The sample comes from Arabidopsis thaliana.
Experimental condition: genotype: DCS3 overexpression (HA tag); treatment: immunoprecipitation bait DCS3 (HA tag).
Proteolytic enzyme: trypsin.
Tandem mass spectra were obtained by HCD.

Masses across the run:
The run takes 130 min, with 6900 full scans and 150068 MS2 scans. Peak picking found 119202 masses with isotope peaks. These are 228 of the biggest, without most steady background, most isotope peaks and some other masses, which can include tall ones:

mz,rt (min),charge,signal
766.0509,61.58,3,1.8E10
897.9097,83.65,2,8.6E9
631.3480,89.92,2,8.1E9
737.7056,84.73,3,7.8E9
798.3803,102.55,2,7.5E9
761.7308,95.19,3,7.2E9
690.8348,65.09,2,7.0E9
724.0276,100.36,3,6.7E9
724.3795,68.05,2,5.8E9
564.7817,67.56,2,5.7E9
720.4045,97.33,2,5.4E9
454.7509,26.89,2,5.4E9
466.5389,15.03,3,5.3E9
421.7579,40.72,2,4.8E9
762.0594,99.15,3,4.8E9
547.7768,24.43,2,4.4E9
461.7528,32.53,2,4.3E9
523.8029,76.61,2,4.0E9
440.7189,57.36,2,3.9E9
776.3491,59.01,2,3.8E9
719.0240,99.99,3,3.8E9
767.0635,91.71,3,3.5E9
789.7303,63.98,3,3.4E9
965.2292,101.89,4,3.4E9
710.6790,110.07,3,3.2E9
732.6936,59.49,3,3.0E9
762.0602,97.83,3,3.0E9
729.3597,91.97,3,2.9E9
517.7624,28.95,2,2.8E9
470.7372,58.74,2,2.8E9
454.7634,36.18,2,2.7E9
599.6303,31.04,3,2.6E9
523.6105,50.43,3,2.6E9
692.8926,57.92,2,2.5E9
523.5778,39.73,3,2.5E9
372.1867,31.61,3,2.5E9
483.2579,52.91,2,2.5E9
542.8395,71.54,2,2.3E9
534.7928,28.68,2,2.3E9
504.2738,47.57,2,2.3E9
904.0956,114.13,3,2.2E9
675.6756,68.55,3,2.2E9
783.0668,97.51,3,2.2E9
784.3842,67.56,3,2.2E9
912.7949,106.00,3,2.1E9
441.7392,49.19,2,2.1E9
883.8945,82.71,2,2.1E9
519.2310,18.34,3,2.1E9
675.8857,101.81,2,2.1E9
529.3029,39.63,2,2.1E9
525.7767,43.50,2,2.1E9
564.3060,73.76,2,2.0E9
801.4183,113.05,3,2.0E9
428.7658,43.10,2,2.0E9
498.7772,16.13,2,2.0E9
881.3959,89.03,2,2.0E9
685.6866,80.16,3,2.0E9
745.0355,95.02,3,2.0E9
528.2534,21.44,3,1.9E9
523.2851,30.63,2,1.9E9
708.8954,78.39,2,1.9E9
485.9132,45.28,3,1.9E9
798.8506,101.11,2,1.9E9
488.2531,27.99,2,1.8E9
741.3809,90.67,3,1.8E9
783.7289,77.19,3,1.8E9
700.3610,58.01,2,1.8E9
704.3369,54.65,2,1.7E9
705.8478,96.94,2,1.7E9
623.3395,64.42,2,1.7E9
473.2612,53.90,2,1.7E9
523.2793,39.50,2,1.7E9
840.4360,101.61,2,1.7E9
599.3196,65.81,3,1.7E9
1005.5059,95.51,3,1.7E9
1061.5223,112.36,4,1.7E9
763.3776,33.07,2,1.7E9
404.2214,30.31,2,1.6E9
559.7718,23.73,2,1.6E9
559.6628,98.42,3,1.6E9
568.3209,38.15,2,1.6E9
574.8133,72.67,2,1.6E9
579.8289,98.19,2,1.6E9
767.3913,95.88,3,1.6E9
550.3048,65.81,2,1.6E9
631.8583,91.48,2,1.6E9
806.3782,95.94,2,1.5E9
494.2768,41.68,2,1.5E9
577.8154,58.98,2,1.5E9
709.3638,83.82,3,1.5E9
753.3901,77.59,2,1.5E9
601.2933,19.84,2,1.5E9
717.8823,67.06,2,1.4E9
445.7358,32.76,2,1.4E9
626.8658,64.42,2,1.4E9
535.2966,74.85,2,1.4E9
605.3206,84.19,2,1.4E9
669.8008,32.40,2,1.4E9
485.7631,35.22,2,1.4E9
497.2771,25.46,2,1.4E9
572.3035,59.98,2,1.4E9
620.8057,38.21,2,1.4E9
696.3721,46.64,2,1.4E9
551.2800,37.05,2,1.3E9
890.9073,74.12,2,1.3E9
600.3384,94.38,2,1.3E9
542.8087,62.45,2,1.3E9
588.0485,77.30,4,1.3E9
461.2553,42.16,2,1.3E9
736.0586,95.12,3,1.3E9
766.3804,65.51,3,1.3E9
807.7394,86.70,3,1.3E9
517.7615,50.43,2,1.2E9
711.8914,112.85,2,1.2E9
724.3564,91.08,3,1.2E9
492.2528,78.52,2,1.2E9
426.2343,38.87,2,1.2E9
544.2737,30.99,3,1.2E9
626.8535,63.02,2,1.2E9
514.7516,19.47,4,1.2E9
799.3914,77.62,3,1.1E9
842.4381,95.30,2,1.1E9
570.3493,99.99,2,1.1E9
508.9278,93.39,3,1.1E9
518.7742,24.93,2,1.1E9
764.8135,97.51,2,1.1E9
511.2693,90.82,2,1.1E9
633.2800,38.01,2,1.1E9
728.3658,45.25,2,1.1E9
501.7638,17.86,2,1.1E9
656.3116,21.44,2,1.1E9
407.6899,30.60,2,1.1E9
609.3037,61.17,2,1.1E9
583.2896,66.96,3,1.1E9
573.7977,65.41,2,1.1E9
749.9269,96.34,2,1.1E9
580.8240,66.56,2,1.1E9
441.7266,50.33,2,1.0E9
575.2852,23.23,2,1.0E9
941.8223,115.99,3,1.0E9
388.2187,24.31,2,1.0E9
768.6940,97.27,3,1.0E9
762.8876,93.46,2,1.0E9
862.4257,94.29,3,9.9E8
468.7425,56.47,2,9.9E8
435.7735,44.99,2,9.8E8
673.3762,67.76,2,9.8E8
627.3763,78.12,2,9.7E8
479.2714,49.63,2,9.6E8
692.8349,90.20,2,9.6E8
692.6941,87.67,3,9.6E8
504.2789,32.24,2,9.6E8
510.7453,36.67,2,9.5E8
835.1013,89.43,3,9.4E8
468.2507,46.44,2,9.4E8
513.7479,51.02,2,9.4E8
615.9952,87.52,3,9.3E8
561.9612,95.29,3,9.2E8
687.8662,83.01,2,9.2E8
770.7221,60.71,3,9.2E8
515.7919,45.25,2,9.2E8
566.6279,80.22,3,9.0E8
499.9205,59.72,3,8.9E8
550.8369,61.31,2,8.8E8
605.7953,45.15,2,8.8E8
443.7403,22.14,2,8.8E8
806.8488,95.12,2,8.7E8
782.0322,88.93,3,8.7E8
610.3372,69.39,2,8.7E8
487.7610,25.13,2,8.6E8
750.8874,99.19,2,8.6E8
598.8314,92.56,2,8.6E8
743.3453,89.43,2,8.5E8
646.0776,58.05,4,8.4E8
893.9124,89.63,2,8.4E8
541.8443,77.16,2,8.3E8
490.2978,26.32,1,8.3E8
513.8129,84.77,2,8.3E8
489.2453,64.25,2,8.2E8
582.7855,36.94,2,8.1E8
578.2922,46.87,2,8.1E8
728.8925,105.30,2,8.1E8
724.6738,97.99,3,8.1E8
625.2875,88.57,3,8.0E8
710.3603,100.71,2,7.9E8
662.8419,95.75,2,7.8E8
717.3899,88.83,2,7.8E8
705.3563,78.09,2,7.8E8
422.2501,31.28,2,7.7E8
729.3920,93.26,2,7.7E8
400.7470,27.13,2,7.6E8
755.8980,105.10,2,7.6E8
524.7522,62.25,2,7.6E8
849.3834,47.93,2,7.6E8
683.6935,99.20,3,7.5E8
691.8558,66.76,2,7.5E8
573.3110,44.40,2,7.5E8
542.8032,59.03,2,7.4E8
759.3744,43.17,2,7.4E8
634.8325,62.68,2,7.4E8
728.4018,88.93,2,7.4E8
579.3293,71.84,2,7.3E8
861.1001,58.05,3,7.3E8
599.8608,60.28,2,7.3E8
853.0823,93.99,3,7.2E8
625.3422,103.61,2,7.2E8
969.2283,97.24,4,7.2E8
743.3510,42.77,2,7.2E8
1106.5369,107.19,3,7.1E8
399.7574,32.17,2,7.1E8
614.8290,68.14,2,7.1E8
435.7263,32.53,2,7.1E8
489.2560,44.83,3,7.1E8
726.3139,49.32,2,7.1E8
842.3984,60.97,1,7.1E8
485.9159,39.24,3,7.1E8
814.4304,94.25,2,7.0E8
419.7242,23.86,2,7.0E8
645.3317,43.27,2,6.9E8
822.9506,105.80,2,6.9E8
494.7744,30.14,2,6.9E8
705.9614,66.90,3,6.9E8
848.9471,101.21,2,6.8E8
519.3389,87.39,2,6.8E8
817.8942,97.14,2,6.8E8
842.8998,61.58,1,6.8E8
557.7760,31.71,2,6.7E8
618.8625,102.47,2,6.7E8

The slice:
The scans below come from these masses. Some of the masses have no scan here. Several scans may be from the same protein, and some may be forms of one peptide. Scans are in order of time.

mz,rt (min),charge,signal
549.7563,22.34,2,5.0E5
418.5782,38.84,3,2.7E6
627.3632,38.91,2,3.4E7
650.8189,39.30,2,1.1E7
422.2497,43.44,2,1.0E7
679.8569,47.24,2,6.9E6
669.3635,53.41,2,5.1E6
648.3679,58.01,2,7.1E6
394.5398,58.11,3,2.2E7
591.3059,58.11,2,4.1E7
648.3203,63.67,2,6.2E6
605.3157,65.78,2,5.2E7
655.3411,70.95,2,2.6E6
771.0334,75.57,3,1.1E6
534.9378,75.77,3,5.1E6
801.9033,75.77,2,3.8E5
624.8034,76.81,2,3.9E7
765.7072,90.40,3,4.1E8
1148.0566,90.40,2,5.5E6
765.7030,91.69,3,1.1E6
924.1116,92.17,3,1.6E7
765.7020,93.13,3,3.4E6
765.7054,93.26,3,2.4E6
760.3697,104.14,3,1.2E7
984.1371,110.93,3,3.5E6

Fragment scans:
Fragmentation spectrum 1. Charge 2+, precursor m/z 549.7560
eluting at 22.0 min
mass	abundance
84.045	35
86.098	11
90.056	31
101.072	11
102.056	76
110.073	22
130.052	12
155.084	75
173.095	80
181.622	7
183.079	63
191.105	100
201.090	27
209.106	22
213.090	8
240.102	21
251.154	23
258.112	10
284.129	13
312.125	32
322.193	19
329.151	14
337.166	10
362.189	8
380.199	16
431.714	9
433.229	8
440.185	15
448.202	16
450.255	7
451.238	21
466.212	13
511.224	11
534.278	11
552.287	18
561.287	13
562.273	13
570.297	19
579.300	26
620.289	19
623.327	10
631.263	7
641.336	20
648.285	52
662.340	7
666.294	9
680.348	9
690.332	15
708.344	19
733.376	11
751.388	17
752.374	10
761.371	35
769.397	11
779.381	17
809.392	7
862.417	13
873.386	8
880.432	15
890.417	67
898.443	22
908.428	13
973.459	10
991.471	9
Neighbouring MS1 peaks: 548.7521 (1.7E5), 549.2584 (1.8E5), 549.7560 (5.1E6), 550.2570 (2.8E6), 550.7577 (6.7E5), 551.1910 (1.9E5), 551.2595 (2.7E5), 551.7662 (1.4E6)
Potential peptides: {"EAEQAHLETA": "99%"}
From: Delta(24)-sterol reductase (DIM, Q39085)
Peaks accounted for:
90.056,y1
191.105,y2
570.297,y5
641.336,y6
769.397,y7
898.443,y8
201.090,b2
666.294,b6
779.381,b7
908.428,b8
552.287,y5-H2O
623.327,y6-H2O
751.388,y7-H2O
752.374,y7-NH3
880.432,y8-H2O
183.079,b2-H2O
312.125,b3-H2O
440.185,b4-H2O
511.224,b5-H2O
648.285,b6-H2O
761.371,b7-H2O
890.417,b8-H2O
991.471,b9-H2O
102.056,a1
173.095,a2
209.106,int. AH
240.102,int. EQ-H2O
251.154,int. HL
258.112,int. EQ
322.193,int. AHL
329.151,int. AEQ
337.166,int. QAH
362.189,int. HLE-H2O
380.199,int. HLE
450.255,int. QAHL
451.238,int. AHLE
466.212,int. EQAH
84.045,imm. E-H2O
86.098,imm. L/I
101.072,imm. Q
110.073,imm. H

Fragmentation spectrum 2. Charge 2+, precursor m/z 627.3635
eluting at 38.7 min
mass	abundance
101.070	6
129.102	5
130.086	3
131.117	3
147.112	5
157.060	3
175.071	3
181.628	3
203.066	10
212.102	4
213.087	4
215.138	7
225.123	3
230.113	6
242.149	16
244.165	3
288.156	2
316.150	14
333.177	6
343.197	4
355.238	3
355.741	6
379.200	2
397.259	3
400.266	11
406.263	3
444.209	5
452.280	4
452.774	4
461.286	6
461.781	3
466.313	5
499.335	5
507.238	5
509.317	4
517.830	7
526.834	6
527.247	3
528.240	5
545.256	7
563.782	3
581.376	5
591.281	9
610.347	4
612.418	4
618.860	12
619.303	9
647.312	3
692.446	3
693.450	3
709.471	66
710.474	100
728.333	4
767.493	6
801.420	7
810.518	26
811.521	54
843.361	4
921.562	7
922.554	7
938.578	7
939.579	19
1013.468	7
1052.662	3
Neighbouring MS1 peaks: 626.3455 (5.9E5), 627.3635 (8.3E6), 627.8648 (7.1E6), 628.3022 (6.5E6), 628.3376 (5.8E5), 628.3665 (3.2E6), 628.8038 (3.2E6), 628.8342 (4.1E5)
Potential peptides: {"SDLQTPLVRPK": "99%"}
From: Delta(24)-sterol reductase (DIM, Q39085)
Peaks accounted for:
147.112,y1
244.165,y2
400.266,y3
499.335,y4
612.418,y5
709.471,y6
355.238,y6++
810.518,y7
938.578,y8
203.066,b2
316.150,b3
444.209,b4
545.256,b5
129.102,y1-H2O
130.086,y1-NH3
692.446,y6-NH3
527.247,b5-H2O
175.071,a2
288.156,a3
343.197,int. LQT
466.313,int. PLVR
101.070,imm. Q
Further peaks fit a co-eluting peptide: ELGLDHPDTMK [z=2] - y3 379.200, y5 591.281, y7 843.361, y9 1013.468

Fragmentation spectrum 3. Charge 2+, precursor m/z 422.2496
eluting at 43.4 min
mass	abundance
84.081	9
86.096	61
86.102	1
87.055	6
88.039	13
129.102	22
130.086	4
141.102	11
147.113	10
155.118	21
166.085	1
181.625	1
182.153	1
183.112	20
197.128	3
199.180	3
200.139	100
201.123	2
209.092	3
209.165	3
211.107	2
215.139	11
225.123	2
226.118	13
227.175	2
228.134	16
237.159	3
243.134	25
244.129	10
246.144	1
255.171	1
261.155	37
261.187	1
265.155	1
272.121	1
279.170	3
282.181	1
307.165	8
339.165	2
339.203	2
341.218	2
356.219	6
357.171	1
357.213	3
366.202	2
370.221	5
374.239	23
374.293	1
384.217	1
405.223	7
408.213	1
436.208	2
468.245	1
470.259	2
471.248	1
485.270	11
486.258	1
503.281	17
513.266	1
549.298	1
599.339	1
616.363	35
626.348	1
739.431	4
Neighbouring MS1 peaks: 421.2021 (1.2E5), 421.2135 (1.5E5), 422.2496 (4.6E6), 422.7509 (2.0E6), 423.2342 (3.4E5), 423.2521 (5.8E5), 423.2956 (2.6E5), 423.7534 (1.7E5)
Potential peptides: {"NILEINK": "80%", "none of these": "20%"}
From: Delta(24)-sterol reductase (DIM, Q39085), if the peptide is right
Peaks accounted for:
147.113,y1
261.155,y2
374.239,y3
503.281,y4
616.363,y5
228.134,b2
341.218,b3
470.259,b4
129.102,y1-H2O
130.086,y1-NH3
244.129,y2-NH3
357.213,y3-NH3
485.270,y4-H2O
486.258,y4-NH3
599.339,y5-NH3
211.107,b2-NH3
87.055,a1
200.139,a2
199.180,int. IL-CO
215.139,int. LE-CO
225.123,int. LE-H2O
227.175,int. IL
243.134,int. LE
356.219,int. ILE
84.081,imm. K-NH3
86.096,imm. L/I

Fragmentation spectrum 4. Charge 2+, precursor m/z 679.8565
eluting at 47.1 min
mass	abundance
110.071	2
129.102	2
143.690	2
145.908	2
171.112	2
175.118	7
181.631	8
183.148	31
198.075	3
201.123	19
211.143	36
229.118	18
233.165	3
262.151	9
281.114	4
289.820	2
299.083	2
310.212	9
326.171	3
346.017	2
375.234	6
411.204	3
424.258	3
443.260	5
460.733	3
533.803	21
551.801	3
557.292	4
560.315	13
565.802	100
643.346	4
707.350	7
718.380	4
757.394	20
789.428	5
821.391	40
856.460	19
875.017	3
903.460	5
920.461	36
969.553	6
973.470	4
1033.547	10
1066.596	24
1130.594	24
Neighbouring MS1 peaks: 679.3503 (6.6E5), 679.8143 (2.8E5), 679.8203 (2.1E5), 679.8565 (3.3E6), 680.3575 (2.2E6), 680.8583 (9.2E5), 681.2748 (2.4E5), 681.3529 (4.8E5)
Potential peptides: {"VEPLVNM(ox)GQISR": "99%"}
From: Delta(24)-sterol reductase (DIM, Q39085)
Peaks accounted for:
175.118,y1
262.151,y2
375.234,y3
560.315,y5
707.350,y6
821.391,y7
411.204,y7++
920.461,y8
460.733,y8++
1033.547,y9
1130.594,y10
565.802,y10++
229.118,b2
326.171,b3
757.394,y7-CH4SO
856.460,y8-CH4SO
1066.596,y10-CH4SO
533.803,y10-CH4SO++
557.292,y10-NH3++
201.123,a2
183.148,int. PL-CO
211.143,int. PL
310.212,int. PLV
424.258,int. PLVN

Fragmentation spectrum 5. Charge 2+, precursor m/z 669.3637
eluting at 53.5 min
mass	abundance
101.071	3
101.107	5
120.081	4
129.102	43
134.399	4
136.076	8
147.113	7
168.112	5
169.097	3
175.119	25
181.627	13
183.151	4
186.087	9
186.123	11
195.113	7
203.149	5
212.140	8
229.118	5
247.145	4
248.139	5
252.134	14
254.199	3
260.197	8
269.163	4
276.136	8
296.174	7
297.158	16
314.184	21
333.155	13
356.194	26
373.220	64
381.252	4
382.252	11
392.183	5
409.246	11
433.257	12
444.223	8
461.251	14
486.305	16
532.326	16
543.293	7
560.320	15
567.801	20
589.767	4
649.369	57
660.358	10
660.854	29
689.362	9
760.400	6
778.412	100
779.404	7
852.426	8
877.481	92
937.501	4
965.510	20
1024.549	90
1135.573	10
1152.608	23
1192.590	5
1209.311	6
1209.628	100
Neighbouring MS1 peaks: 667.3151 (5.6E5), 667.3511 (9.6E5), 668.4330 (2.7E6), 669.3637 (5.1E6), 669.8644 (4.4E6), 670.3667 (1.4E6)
Potential peptides: {"KGQFVEYIPTR": "99%"}
From: Delta(24)-sterol reductase (DIM, Q39085)
Peaks accounted for:
175.119,y1
373.220,y3
486.305,y4
649.369,y5
778.412,y6
877.481,y7
1024.549,y8
1152.608,y9
1209.628,y10
186.123,b2
314.184,b3
461.251,b4
560.320,b5
689.362,b6
852.426,b7
965.510,b8
356.194,y3-NH3
760.400,y6-H2O
1135.573,y9-NH3
567.801,y9-H2O++
168.112,b2-H2O
169.097,b2-NH3
296.174,b3-H2O
297.158,b3-NH3
444.223,b4-NH3
543.293,b5-NH3
101.107,a1
433.257,a4
532.326,a5
660.358,precursor-H2O++
660.854,precursor-NH3++
186.087,int. GQ
229.118,int. VE
247.145,int. FV
248.139,int. QF-CO
276.136,int. QF
333.155,int. GQF
392.183,int. VEY
101.071,imm. Q
120.081,imm. F
136.076,imm. Y

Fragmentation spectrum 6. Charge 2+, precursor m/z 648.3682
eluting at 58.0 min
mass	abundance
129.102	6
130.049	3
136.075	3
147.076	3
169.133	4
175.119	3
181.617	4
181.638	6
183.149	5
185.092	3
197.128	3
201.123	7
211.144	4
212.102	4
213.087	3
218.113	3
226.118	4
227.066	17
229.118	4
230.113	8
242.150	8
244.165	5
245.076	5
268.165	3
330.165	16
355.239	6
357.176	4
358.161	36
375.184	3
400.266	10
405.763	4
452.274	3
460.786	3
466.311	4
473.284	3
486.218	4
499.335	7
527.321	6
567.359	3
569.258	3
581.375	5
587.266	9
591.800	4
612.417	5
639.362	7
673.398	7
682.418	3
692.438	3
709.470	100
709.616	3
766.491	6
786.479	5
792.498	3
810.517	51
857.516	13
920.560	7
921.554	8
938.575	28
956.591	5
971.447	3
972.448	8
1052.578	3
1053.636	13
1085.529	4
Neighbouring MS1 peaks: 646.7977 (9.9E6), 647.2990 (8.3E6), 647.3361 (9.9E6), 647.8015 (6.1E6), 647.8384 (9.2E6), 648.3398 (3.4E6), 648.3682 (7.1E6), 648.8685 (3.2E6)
Against scan 2, this peptide measures about 42.01 Da heavier. The peaks in common include that scan's y2, y3, y4, y5, y6, y6++, y7 and y8. Shifted by that mass: that scan's b2 to 245.076, b3 to 358.161, b4 to 486.218, b5 to 587.266.
Potential peptides: {"(ac)-SDLQTPLVRPK": "99%"}
From: Delta(24)-sterol reductase (DIM, Q39085)
Peaks accounted for:
244.165,y2
400.266,y3
499.335,y4
612.417,y5
709.470,y6
355.239,y6++
810.517,y7
405.763,y7++
938.575,y8
130.049,b1
245.076,b2
358.161,b3
486.218,b4
587.266,b5
1052.578,b9
129.102,y1-H2O
692.438,y6-NH3
920.560,y8-H2O
921.554,y8-NH3
460.786,y8-H2O++
227.066,b2-H2O
569.258,b5-H2O
330.165,a3
639.362,precursor-H2O++
183.149,int. PL-CO
201.123,int. DL-CO
211.144,int. PL
212.102,int. QT-H2O
229.118,int. DL
230.113,int. QT
242.150,int. LQ
357.176,int. DLQ
466.311,int. PLVR
Further peaks fit a co-eluting peptide: DKPVALSIVQAR [z=2] - y1 175.119, y4 473.284, y6 673.398, y7 786.479, y8 857.516, y9 956.591, y10 1053.636

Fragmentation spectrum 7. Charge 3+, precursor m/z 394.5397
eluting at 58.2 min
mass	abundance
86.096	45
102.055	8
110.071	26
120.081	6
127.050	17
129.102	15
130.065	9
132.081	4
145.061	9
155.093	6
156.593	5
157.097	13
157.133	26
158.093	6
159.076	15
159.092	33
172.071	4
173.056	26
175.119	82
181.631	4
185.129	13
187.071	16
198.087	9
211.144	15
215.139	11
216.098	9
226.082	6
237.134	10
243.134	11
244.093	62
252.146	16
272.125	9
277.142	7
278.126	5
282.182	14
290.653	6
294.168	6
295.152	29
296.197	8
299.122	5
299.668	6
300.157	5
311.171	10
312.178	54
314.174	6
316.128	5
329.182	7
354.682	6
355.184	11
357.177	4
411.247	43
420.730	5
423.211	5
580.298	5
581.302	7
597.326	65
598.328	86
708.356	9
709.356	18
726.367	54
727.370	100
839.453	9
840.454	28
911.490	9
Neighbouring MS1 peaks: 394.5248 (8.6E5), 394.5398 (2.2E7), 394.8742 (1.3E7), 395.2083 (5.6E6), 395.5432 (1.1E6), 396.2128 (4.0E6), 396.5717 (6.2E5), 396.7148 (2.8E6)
Potential peptides: {"VGDALEWVHR": "99%"}
From: Delta(24)-sterol reductase (DIM, Q39085)
Peaks accounted for:
175.119,y1
312.178,y2
156.593,y2++
411.247,y3
597.326,y4
726.367,y5
839.453,y6
157.097,b2
272.125,b3
158.093,y1-NH3
294.168,y2-H2O
295.152,y2-NH3
580.298,y4-NH3
290.653,y4-NH3++
708.356,y5-H2O
354.682,y5-H2O++
129.102,a2
145.061,int. GD-CO
157.133,int. AL-CO
159.076,int. DA-CO
173.056,int. GD
185.129,int. AL
187.071,int. DA
215.139,int. LE-CO
237.134,int. VH
243.134,int. LE
244.093,int. GDA
300.157,int. DAL
316.128,int. EW
357.177,int. GDAL
423.211,int. WVH
86.096,imm. L/I
102.055,imm. E
110.071,imm. H
159.092,imm. W

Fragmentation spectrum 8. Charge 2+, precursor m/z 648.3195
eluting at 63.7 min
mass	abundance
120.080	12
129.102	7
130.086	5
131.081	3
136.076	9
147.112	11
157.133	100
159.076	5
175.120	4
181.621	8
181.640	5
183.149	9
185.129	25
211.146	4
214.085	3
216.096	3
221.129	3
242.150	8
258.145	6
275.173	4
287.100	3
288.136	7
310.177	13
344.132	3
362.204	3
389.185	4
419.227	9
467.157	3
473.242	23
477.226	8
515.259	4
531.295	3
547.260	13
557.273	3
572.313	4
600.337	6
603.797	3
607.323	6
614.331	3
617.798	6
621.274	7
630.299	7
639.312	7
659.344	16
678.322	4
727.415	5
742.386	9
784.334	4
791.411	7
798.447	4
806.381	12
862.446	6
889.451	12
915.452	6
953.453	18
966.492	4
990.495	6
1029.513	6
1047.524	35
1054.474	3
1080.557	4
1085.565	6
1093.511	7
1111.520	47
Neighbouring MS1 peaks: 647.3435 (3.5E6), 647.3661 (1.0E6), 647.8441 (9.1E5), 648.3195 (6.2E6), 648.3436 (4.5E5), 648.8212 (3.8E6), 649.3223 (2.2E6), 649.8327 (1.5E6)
Potential peptides: {"AIGTFM(ox)SVYYK": "99%"}
From: Delta(24)-sterol reductase (DIM, Q39085)
Peaks accounted for:
147.112,y1
310.177,y2
473.242,y3
572.313,y4
659.344,y5
806.381,y6
953.453,y7
477.226,y7++
1111.520,y9
185.129,b2
242.150,b3
129.102,y1-H2O
130.086,y1-NH3
889.451,y7-CH4SO
990.495,y8-CH4SO
1047.524,y9-CH4SO
1093.511,y9-H2O
547.260,y9-H2O++
603.797,y10-H2O++
157.133,a2
639.312,precursor-H2O++
131.081,int. GT-CO
159.076,int. GT
120.080,imm. F
136.076,imm. Y

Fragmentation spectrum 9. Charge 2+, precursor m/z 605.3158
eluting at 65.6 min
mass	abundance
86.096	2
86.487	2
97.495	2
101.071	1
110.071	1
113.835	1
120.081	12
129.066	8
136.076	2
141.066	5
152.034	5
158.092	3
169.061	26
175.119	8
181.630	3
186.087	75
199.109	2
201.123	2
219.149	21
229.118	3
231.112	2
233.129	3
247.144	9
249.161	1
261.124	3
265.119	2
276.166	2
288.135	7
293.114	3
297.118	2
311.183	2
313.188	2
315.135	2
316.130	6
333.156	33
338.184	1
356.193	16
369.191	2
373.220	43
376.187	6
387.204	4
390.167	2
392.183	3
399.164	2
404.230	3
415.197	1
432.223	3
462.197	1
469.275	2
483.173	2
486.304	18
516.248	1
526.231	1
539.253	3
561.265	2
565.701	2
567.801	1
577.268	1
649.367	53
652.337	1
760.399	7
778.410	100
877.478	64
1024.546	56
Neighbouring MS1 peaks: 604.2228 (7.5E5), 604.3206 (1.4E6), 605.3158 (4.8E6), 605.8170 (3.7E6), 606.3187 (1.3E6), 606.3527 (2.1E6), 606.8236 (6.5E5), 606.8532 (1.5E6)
Compared with scan 5, this peptide measures about 128.10 Da lighter. The peaks in common include scan 5's y1, y3, y4, y5, y6, y7 and y8. Shifted by that mass: scan 5's b3 to 186.087 (b2 here), b4 to 333.156 (b3 here), b5 to 432.223 (b4 here), b6 to 561.265 (b5 here).
Potential peptides: {"GQFVEYIPTR": "99%"}
From: Delta(24)-sterol reductase (DIM, Q39085)
Peaks accounted for:
175.119,y1
276.166,y2
373.220,y3
486.304,y4
649.367,y5
778.410,y6
877.478,y7
1024.546,y8
186.087,b2
333.156,b3
432.223,b4
561.265,b5
356.193,y3-NH3
469.275,y4-NH3
760.399,y6-H2O
567.801,y9-H2O++
169.061,b2-NH3
316.130,b3-NH3
415.197,b4-NH3
158.092,a2
404.230,a4
199.109,int. PT
201.123,int. VE-CO
219.149,int. FV-CO
229.118,int. VE
247.144,int. FV
265.119,int. EY-CO
293.114,int. EY
376.187,int. FVE
392.183,int. VEY
539.253,int. FVEY
86.096,imm. L/I
101.071,imm. Q
120.081,imm. F
136.076,imm. Y

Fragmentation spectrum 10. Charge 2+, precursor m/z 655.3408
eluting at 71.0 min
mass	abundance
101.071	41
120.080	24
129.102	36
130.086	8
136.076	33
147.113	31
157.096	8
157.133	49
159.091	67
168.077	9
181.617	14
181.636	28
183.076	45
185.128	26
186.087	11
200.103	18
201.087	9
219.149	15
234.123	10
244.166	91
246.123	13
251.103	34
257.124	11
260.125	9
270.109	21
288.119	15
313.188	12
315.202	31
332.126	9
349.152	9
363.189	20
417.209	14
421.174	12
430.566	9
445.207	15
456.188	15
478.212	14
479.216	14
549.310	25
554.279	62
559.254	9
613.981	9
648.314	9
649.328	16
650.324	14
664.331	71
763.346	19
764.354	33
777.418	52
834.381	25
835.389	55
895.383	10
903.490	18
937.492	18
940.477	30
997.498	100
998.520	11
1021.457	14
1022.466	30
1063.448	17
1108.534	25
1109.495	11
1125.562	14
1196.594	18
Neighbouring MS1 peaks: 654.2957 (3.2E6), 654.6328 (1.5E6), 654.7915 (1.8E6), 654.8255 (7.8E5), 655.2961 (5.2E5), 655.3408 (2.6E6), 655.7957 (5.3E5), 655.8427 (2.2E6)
Potential peptides: {"LAQGYIDSFAPK": "99%"}
From: Delta(24)-sterol reductase (DIM, Q39085)
Peaks accounted for:
147.113,y1
244.166,y2
315.202,y3
664.331,y6
777.418,y7
940.477,y8
997.498,y9
1125.562,y10
1196.594,y11
185.128,b2
313.188,b3
129.102,y1-H2O
130.086,y1-NH3
1108.534,y10-NH3
554.279,y10-H2O++
157.133,a2
186.087,int. QG
200.103,int. AQ
257.124,int. AQG
349.152,int. QGY
421.174,int. DSFA
479.216,int. YIDS
101.071,imm. Q
120.080,imm. F
136.076,imm. Y

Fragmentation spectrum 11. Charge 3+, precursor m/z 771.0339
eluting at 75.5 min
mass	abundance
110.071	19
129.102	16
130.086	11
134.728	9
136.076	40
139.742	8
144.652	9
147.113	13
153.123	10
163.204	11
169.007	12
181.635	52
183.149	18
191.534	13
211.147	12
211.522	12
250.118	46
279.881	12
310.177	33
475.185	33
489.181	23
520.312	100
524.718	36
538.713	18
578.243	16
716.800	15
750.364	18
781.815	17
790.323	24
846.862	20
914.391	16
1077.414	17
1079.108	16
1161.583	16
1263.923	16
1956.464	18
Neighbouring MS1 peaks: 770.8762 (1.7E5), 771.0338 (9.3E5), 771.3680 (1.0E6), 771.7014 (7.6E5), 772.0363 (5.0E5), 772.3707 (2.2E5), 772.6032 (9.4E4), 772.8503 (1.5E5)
Potential peptides: {"NYYHDM(ox)HVIQDM(ox)LVPLYK": "99%"}
From: Delta(24)-sterol reductase (DIM, Q39085)
Peaks accounted for:
147.113,y1
310.177,y2
520.312,y4
578.243,b4
489.181,b7++
538.713,b8++
716.800,b11++
790.323,b12++
846.862,b13++
129.102,y1-H2O
130.086,y1-NH3
781.815,b12-NH3++
250.118,a2
110.071,imm. H
136.076,imm. Y

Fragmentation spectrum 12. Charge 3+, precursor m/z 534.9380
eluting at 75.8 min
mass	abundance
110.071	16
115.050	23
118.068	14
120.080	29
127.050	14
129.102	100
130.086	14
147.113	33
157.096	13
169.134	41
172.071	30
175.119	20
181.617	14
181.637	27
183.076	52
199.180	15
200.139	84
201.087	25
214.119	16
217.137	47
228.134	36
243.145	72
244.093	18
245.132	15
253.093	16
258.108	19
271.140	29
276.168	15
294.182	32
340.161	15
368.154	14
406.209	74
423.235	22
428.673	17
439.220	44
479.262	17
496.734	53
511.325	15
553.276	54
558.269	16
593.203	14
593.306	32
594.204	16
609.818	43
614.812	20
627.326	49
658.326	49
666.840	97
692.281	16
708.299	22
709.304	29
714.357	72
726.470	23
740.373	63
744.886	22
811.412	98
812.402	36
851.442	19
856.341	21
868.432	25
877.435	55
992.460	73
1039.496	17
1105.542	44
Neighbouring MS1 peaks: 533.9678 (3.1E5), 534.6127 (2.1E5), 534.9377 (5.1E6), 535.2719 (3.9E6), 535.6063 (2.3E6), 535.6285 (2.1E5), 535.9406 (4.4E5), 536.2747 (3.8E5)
Potential peptides: {"GGGVNLIDHFNGQFK": "99%"}
From: hypothetical protein (AT9943_LOCUS12992, A0A7G2ES21)
Peaks accounted for:
147.113,y1
294.182,y2
479.262,y4
593.306,y5
740.373,y6
877.435,y7
439.220,y7++
992.460,y8
496.734,y8++
1105.542,y9
553.276,y9++
609.818,y10++
666.840,y11++
744.886,y13++
115.050,b2
172.071,b3
271.140,b4
129.102,y1-H2O
130.086,y1-NH3
658.326,y11-NH3++
368.154,b5-NH3
243.145,a4
214.119,int. GGV
110.071,imm. H
120.080,imm. F

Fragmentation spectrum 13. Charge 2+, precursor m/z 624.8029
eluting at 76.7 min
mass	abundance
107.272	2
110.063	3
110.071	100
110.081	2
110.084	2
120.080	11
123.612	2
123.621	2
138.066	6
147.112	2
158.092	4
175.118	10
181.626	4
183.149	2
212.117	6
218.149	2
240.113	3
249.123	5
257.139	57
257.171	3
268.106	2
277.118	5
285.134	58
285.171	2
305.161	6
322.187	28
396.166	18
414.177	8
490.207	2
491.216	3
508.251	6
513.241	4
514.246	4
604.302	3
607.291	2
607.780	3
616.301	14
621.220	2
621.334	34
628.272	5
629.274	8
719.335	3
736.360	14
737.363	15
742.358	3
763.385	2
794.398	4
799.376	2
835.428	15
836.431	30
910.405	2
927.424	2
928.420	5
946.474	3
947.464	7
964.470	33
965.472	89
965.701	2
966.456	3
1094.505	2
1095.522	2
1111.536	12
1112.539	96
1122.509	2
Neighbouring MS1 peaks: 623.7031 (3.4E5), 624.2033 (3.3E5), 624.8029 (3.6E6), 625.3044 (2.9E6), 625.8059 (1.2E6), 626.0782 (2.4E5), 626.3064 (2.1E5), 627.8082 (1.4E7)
Potential peptides: {"HFEVDLGEFR": "99%"}
From: Delta(24)-sterol reductase (DIM, Q39085)
Peaks accounted for:
175.118,y1
322.187,y2
508.251,y4
621.334,y5
736.360,y6
835.428,y7
964.470,y8
1111.536,y9
285.134,b2
414.177,b3
513.241,b4
628.272,b5
927.424,b8
158.092,y1-NH3
305.161,y2-NH3
604.302,y5-NH3
719.335,y6-NH3
1094.505,y9-NH3
396.166,b3-H2O
257.139,a2
249.123,int. FE-CO
277.118,int. FE
491.216,int. FEVD
110.071,imm. H
120.080,imm. F

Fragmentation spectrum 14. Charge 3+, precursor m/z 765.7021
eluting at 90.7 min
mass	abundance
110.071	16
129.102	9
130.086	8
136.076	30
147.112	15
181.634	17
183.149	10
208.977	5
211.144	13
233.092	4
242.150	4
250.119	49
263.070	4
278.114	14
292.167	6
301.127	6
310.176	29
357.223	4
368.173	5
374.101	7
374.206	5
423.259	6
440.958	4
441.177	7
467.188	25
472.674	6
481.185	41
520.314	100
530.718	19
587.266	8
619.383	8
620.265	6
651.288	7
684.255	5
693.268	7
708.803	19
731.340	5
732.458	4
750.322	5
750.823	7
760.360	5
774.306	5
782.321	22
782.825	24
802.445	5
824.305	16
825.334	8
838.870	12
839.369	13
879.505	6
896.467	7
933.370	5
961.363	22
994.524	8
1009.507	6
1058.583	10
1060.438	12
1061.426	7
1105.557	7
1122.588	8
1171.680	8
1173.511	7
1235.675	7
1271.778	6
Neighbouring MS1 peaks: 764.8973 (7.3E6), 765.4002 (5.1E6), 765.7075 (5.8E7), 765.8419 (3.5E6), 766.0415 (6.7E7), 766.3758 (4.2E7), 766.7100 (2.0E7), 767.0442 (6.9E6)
Against scan 11, the neutral mass is about 16.00 Da lighter. The peaks in common include that scan's y1, y2 and y4. Shifted by that mass, divided by the ion's charge: scan 11's b7++ to 481.185, b8++ to 530.718, b11++ to 708.803, b12++ to 782.321, b13++ to 838.870.
Potential peptides: {"NYYHDMHVIQDM(ox)LVPLYK": "99%"}
From: Delta(24)-sterol reductase (DIM, Q39085)
Peaks accounted for:
147.112,y1
310.176,y2
423.259,y3
520.314,y4
619.383,y5
732.458,y6
879.505,y7
994.524,y8
1122.588,y9
1235.675,y10
1009.507,y16++
278.114,b2
441.177,b3
693.268,b5
824.305,b6
961.363,b7
481.185,b7++
1060.438,b8
530.718,b8++
1173.511,b9
587.266,b9++
651.288,b10++
708.803,b11++
782.321,b12++
838.870,b13++
129.102,y1-H2O
130.086,y1-NH3
292.167,y2-H2O
1058.583,y9-CH4SO
1105.557,y9-NH3
1171.680,y10-CH4SO
472.674,b7-NH3++
250.119,a2
933.370,a7
183.149,int. PL-CO
211.144,int. PL
242.150,int. IQ
263.070,int. DM(ox)
301.127,int. YH
368.173,int. MHV
374.206,int. PLY
110.071,imm. H
136.076,imm. Y
782.825,b12++ isotope
839.369,b13++ isotope

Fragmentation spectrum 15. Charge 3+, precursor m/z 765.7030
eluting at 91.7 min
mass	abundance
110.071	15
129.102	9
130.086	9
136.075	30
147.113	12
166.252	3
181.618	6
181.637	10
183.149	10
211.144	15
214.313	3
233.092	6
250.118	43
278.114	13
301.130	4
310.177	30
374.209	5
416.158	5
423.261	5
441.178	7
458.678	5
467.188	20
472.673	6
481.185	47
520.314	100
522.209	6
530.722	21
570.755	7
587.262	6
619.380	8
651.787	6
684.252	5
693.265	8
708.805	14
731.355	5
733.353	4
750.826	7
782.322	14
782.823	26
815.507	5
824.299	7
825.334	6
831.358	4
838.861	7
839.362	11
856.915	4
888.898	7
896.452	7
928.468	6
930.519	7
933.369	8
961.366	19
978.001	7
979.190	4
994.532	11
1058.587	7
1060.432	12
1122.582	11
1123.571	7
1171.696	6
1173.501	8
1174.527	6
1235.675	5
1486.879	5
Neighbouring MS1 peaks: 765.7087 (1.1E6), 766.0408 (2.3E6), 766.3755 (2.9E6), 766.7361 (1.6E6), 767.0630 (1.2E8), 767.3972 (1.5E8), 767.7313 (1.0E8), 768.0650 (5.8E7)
The same precursor as scan 14. Shared peaks include that scan's y1, y2, y3, y4, y5, y8, y9 and y10.
Potential peptides: {"NYYHDMHVIQDM(ox)LVPLYK": "99%"}
From: Delta(24)-sterol reductase (DIM, Q39085)
Peaks accounted for:
147.113,y1
310.177,y2
423.261,y3
520.314,y4
619.380,y5
994.532,y8
1122.582,y9
1235.675,y10
278.114,b2
441.178,b3
693.265,b5
824.299,b6
961.366,b7
481.185,b7++
1060.432,b8
530.722,b8++
587.262,b9++
708.805,b11++
782.322,b12++
838.861,b13++
129.102,y1-H2O
130.086,y1-NH3
815.507,y7-CH4SO
1058.587,y9-CH4SO
472.673,b7-NH3++
522.209,b8-NH3++
250.118,a2
933.369,a7
183.149,int. PL-CO
211.144,int. PL
301.130,int. YH
374.209,int. PLY
416.158,int. YHD
110.071,imm. H
136.075,imm. Y
782.823,b12++ isotope
839.362,b13++ isotope

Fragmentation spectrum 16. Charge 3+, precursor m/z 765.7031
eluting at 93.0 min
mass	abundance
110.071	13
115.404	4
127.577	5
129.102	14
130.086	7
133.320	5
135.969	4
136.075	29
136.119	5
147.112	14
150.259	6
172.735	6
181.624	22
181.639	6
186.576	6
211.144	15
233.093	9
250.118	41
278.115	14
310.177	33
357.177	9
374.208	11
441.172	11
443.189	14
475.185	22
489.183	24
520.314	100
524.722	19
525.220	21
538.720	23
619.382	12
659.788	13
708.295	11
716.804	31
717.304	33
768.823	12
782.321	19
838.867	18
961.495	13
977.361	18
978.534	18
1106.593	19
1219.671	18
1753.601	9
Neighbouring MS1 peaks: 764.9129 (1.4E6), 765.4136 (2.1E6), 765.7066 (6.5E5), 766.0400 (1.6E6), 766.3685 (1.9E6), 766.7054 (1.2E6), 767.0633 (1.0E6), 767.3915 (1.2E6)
Same precursor as scan 15. A modification may sit on another residue here, which would move the fragments between the two sites. Shared peaks include scan 15's b2, b3, b12++, b13++, y1, y2, y4 and y5.
Potential peptides: {"NYYHDM(ox)HVIQDMLVPLYK": "99%"}
From: Delta(24)-sterol reductase (DIM, Q39085)
Peaks accounted for:
147.112,y1
310.177,y2
520.314,y4
619.382,y5
978.534,y8
1106.593,y9
1219.671,y10
278.115,b2
441.172,b3
977.361,b7
489.183,b7++
538.720,b8++
716.804,b11++
782.321,b12++
838.867,b13++
129.102,y1-H2O
130.086,y1-NH3
961.495,y8-NH3
708.295,b11-NH3++
250.118,a2
211.144,int. PL
357.177,int. IQD
374.208,int. PLY
110.071,imm. H
136.075,imm. Y
717.304,b11++ isotope

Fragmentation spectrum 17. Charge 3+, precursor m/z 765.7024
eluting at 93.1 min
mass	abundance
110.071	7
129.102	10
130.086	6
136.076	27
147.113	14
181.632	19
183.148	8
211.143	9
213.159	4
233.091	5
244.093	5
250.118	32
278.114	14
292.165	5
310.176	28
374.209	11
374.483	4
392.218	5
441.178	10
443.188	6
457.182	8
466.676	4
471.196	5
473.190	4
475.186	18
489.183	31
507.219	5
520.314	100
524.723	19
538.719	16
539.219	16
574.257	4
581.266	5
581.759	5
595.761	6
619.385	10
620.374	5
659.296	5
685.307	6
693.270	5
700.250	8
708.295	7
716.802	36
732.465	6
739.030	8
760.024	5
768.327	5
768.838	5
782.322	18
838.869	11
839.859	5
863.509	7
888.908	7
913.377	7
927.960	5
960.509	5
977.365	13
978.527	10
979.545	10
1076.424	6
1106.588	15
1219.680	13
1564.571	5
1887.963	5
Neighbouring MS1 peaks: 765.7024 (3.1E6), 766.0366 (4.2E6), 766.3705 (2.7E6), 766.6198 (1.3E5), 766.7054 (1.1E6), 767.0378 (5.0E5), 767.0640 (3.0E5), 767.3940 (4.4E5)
The same precursor as scan 14, but 2 min later. A modification may sit on another residue here, which would move the fragments between the two sites. Shared peaks include scan 14's b5, b12++, b13++, y1, y2, y4, y5 and y6.
Potential peptides: {"NYYHDM(ox)HVIQDMLVPLYK": "99%"}
From: Delta(24)-sterol reductase (DIM, Q39085)
Peaks accounted for:
147.113,y1
310.176,y2
520.314,y4
619.385,y5
732.465,y6
863.509,y7
978.527,y8
1106.588,y9
1219.680,y10
927.960,y15++
278.114,b2
441.178,b3
693.270,b5
977.365,b7
489.183,b7++
1076.424,b8
538.719,b8++
659.296,b10++
716.802,b11++
782.322,b12++
838.869,b13++
129.102,y1-H2O
130.086,y1-NH3
292.165,y2-H2O
960.509,y8-H2O
708.295,b11-NH3++
250.118,a2
760.024,precursor-NH3+++
183.148,int. PL-CO
211.143,int. PL
213.159,int. VI
244.093,int. QD
374.209,int. PLY
110.071,imm. H
136.076,imm. Y
539.219,b8++ isotope

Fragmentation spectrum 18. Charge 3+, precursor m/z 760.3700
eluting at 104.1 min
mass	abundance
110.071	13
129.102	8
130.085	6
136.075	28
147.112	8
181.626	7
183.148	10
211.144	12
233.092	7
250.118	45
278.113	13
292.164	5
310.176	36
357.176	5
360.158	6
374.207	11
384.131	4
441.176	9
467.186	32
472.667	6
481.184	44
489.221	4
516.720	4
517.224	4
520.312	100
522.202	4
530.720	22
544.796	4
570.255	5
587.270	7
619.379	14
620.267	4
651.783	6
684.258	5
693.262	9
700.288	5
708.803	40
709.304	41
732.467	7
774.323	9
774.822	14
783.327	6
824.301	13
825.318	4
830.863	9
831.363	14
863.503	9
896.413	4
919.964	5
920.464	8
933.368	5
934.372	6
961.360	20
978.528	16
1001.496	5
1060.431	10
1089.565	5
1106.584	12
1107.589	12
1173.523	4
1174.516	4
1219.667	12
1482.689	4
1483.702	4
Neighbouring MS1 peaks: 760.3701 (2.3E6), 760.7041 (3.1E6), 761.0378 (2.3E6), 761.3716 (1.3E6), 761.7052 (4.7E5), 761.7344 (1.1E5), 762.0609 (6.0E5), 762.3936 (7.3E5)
Relative to scan 14, this peptide measures about 16.00 Da lighter. The peaks in common include scan 14's b8++, b9, b11++, y1, y2, y4, y5 and y6. Shifted by that mass, divided by the ion's charge: that scan's b12++ to 774.323, b13++ to 830.863, y7 to 863.503, y8 to 978.528, y9 to 1106.584.
Potential peptides: {"NYYHDMHVIQDMLVPLYK": "99%"}
From: Delta(24)-sterol reductase (DIM, Q39085)
Peaks accounted for:
147.112,y1
310.176,y2
520.312,y4
619.379,y5
732.467,y6
863.503,y7
978.528,y8
1106.584,y9
1219.667,y10
919.964,y15++
1001.496,y16++
278.113,b2
441.176,b3
693.262,b5
824.301,b6
961.360,b7
481.184,b7++
1060.431,b8
530.720,b8++
1173.523,b9
708.803,b11++
774.323,b12++
830.863,b13++
129.102,y1-H2O
130.085,y1-NH3
292.164,y2-H2O
1089.565,y9-NH3
544.796,y9-H2O++
472.667,b7-NH3++
522.202,b8-NH3++
700.288,b11-NH3++
250.118,a2
933.368,a7
183.148,int. PL-CO
211.144,int. PL
357.176,int. IQD
360.158,int. DML
374.207,int. PLY
384.131,int. HDM
110.071,imm. H
136.075,imm. Y
709.304,b11++ isotope
774.822,b12++ isotope
831.363,b13++ isotope
920.464,y15++ isotope
934.372,a7 isotope
1107.589,y9 isotope
1174.516,b9 isotope

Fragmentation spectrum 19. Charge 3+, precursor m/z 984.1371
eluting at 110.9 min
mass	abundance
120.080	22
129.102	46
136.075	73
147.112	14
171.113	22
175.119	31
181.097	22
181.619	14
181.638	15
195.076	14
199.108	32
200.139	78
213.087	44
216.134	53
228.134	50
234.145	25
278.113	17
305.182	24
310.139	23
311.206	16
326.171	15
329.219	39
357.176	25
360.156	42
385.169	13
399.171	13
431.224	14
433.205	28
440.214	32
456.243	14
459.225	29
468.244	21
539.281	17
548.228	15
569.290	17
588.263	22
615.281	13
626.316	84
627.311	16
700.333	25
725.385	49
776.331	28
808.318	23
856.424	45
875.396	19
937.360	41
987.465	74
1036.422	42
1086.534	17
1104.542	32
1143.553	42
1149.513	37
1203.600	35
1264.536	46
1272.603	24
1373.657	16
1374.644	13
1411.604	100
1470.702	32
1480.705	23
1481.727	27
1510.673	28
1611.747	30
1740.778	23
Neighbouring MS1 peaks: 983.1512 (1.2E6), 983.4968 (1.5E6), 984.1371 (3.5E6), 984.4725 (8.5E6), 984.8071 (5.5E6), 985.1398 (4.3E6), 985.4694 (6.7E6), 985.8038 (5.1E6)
Potential peptides: {"SKIPDFVEGMVYNPTEGVMMVGTYASK": "99%"}
From: Delta(24)-sterol reductase (DIM, Q39085)
Peaks accounted for:
147.112,y1
234.145,y2
305.182,y3
468.244,y4
569.290,y5
626.316,y6
725.385,y7
856.424,y8
987.465,y9
1086.534,y10
1143.553,y11
1272.603,y12
1373.657,y13
1470.702,y14
216.134,b2
329.219,b3
1104.542,b10
1203.600,b11
1480.705,b13
129.102,y1-H2O
199.108,b2-NH3
311.206,b3-H2O
213.087,int. PD
278.113,int. YN
326.171,int. IPD
360.156,int. PDF
385.169,int. PTEG
459.225,int. PDFV
588.263,int. PDFVE
615.281,int. PTEGVM
120.080,imm. F
136.075,imm. Y
Further peaks fit a co-eluting peptide: NIETVFDLVEMEDEER [z=2] - y1 175.119, b2 228.134, b3 357.176, y3 433.205, y4 548.228, y6 808.318, y7 937.360, y8 1036.422, y9 1149.513, y10 1264.536, y11 1411.604, y12 1510.673

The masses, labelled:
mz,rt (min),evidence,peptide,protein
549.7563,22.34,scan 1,EAEQAHLETA,DIM
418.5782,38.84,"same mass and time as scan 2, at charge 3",SDLQTPLVRPK,DIM
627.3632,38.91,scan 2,SDLQTPLVRPK,DIM
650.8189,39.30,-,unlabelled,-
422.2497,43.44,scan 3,NILEINK (uncertain),"DIM, if the peptide is right"
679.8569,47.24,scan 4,VEPLVNM(ox)GQISR,DIM
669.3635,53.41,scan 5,KGQFVEYIPTR,DIM
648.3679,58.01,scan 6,(ac)-SDLQTPLVRPK,DIM
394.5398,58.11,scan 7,VGDALEWVHR,DIM
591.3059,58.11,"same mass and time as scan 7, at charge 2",VGDALEWVHR,DIM
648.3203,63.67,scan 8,AIGTFM(ox)SVYYK,DIM
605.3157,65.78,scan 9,GQFVEYIPTR,DIM
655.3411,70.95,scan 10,LAQGYIDSFAPK,DIM
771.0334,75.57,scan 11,NYYHDM(ox)HVIQDM(ox)LVPLYK,DIM
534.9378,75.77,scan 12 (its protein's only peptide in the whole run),GGGVNLIDHFNGQFK,hypothetical protein (A0A7G2ES21) (rests on one peptide)
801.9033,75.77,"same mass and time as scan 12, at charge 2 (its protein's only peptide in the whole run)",GGGVNLIDHFNGQFK,hypothetical protein (A0A7G2ES21) (rests on one peptide)
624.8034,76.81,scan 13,HFEVDLGEFR,DIM
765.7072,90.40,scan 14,NYYHDMHVIQDM(ox)LVPLYK,DIM
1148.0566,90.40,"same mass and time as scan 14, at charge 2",NYYHDMHVIQDM(ox)LVPLYK,DIM
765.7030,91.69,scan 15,NYYHDMHVIQDM(ox)LVPLYK,DIM
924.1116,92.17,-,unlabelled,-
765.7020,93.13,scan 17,NYYHDM(ox)HVIQDMLVPLYK,DIM
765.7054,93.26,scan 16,NYYHDM(ox)HVIQDMLVPLYK,DIM
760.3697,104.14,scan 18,NYYHDMHVIQDMLVPLYK,DIM
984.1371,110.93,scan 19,SKIPDFVEGMVYNPTEGVMMVGTYASK,DIM

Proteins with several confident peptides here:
- Scans 1, 2, 4, 5, 6, 7, 8, 9, 10, 11, 13, 14, 15, 16, 17, 18 and 19: 11 peptides of Delta(24)-sterol reductase (DIM, Q39085). These scans cover residues 2-12, 107-116, 130-141, 250-261, 266-292, 323-333, 384-411, 524-534 and 547-556 of its 561 residues. Scan 3 may belong here too.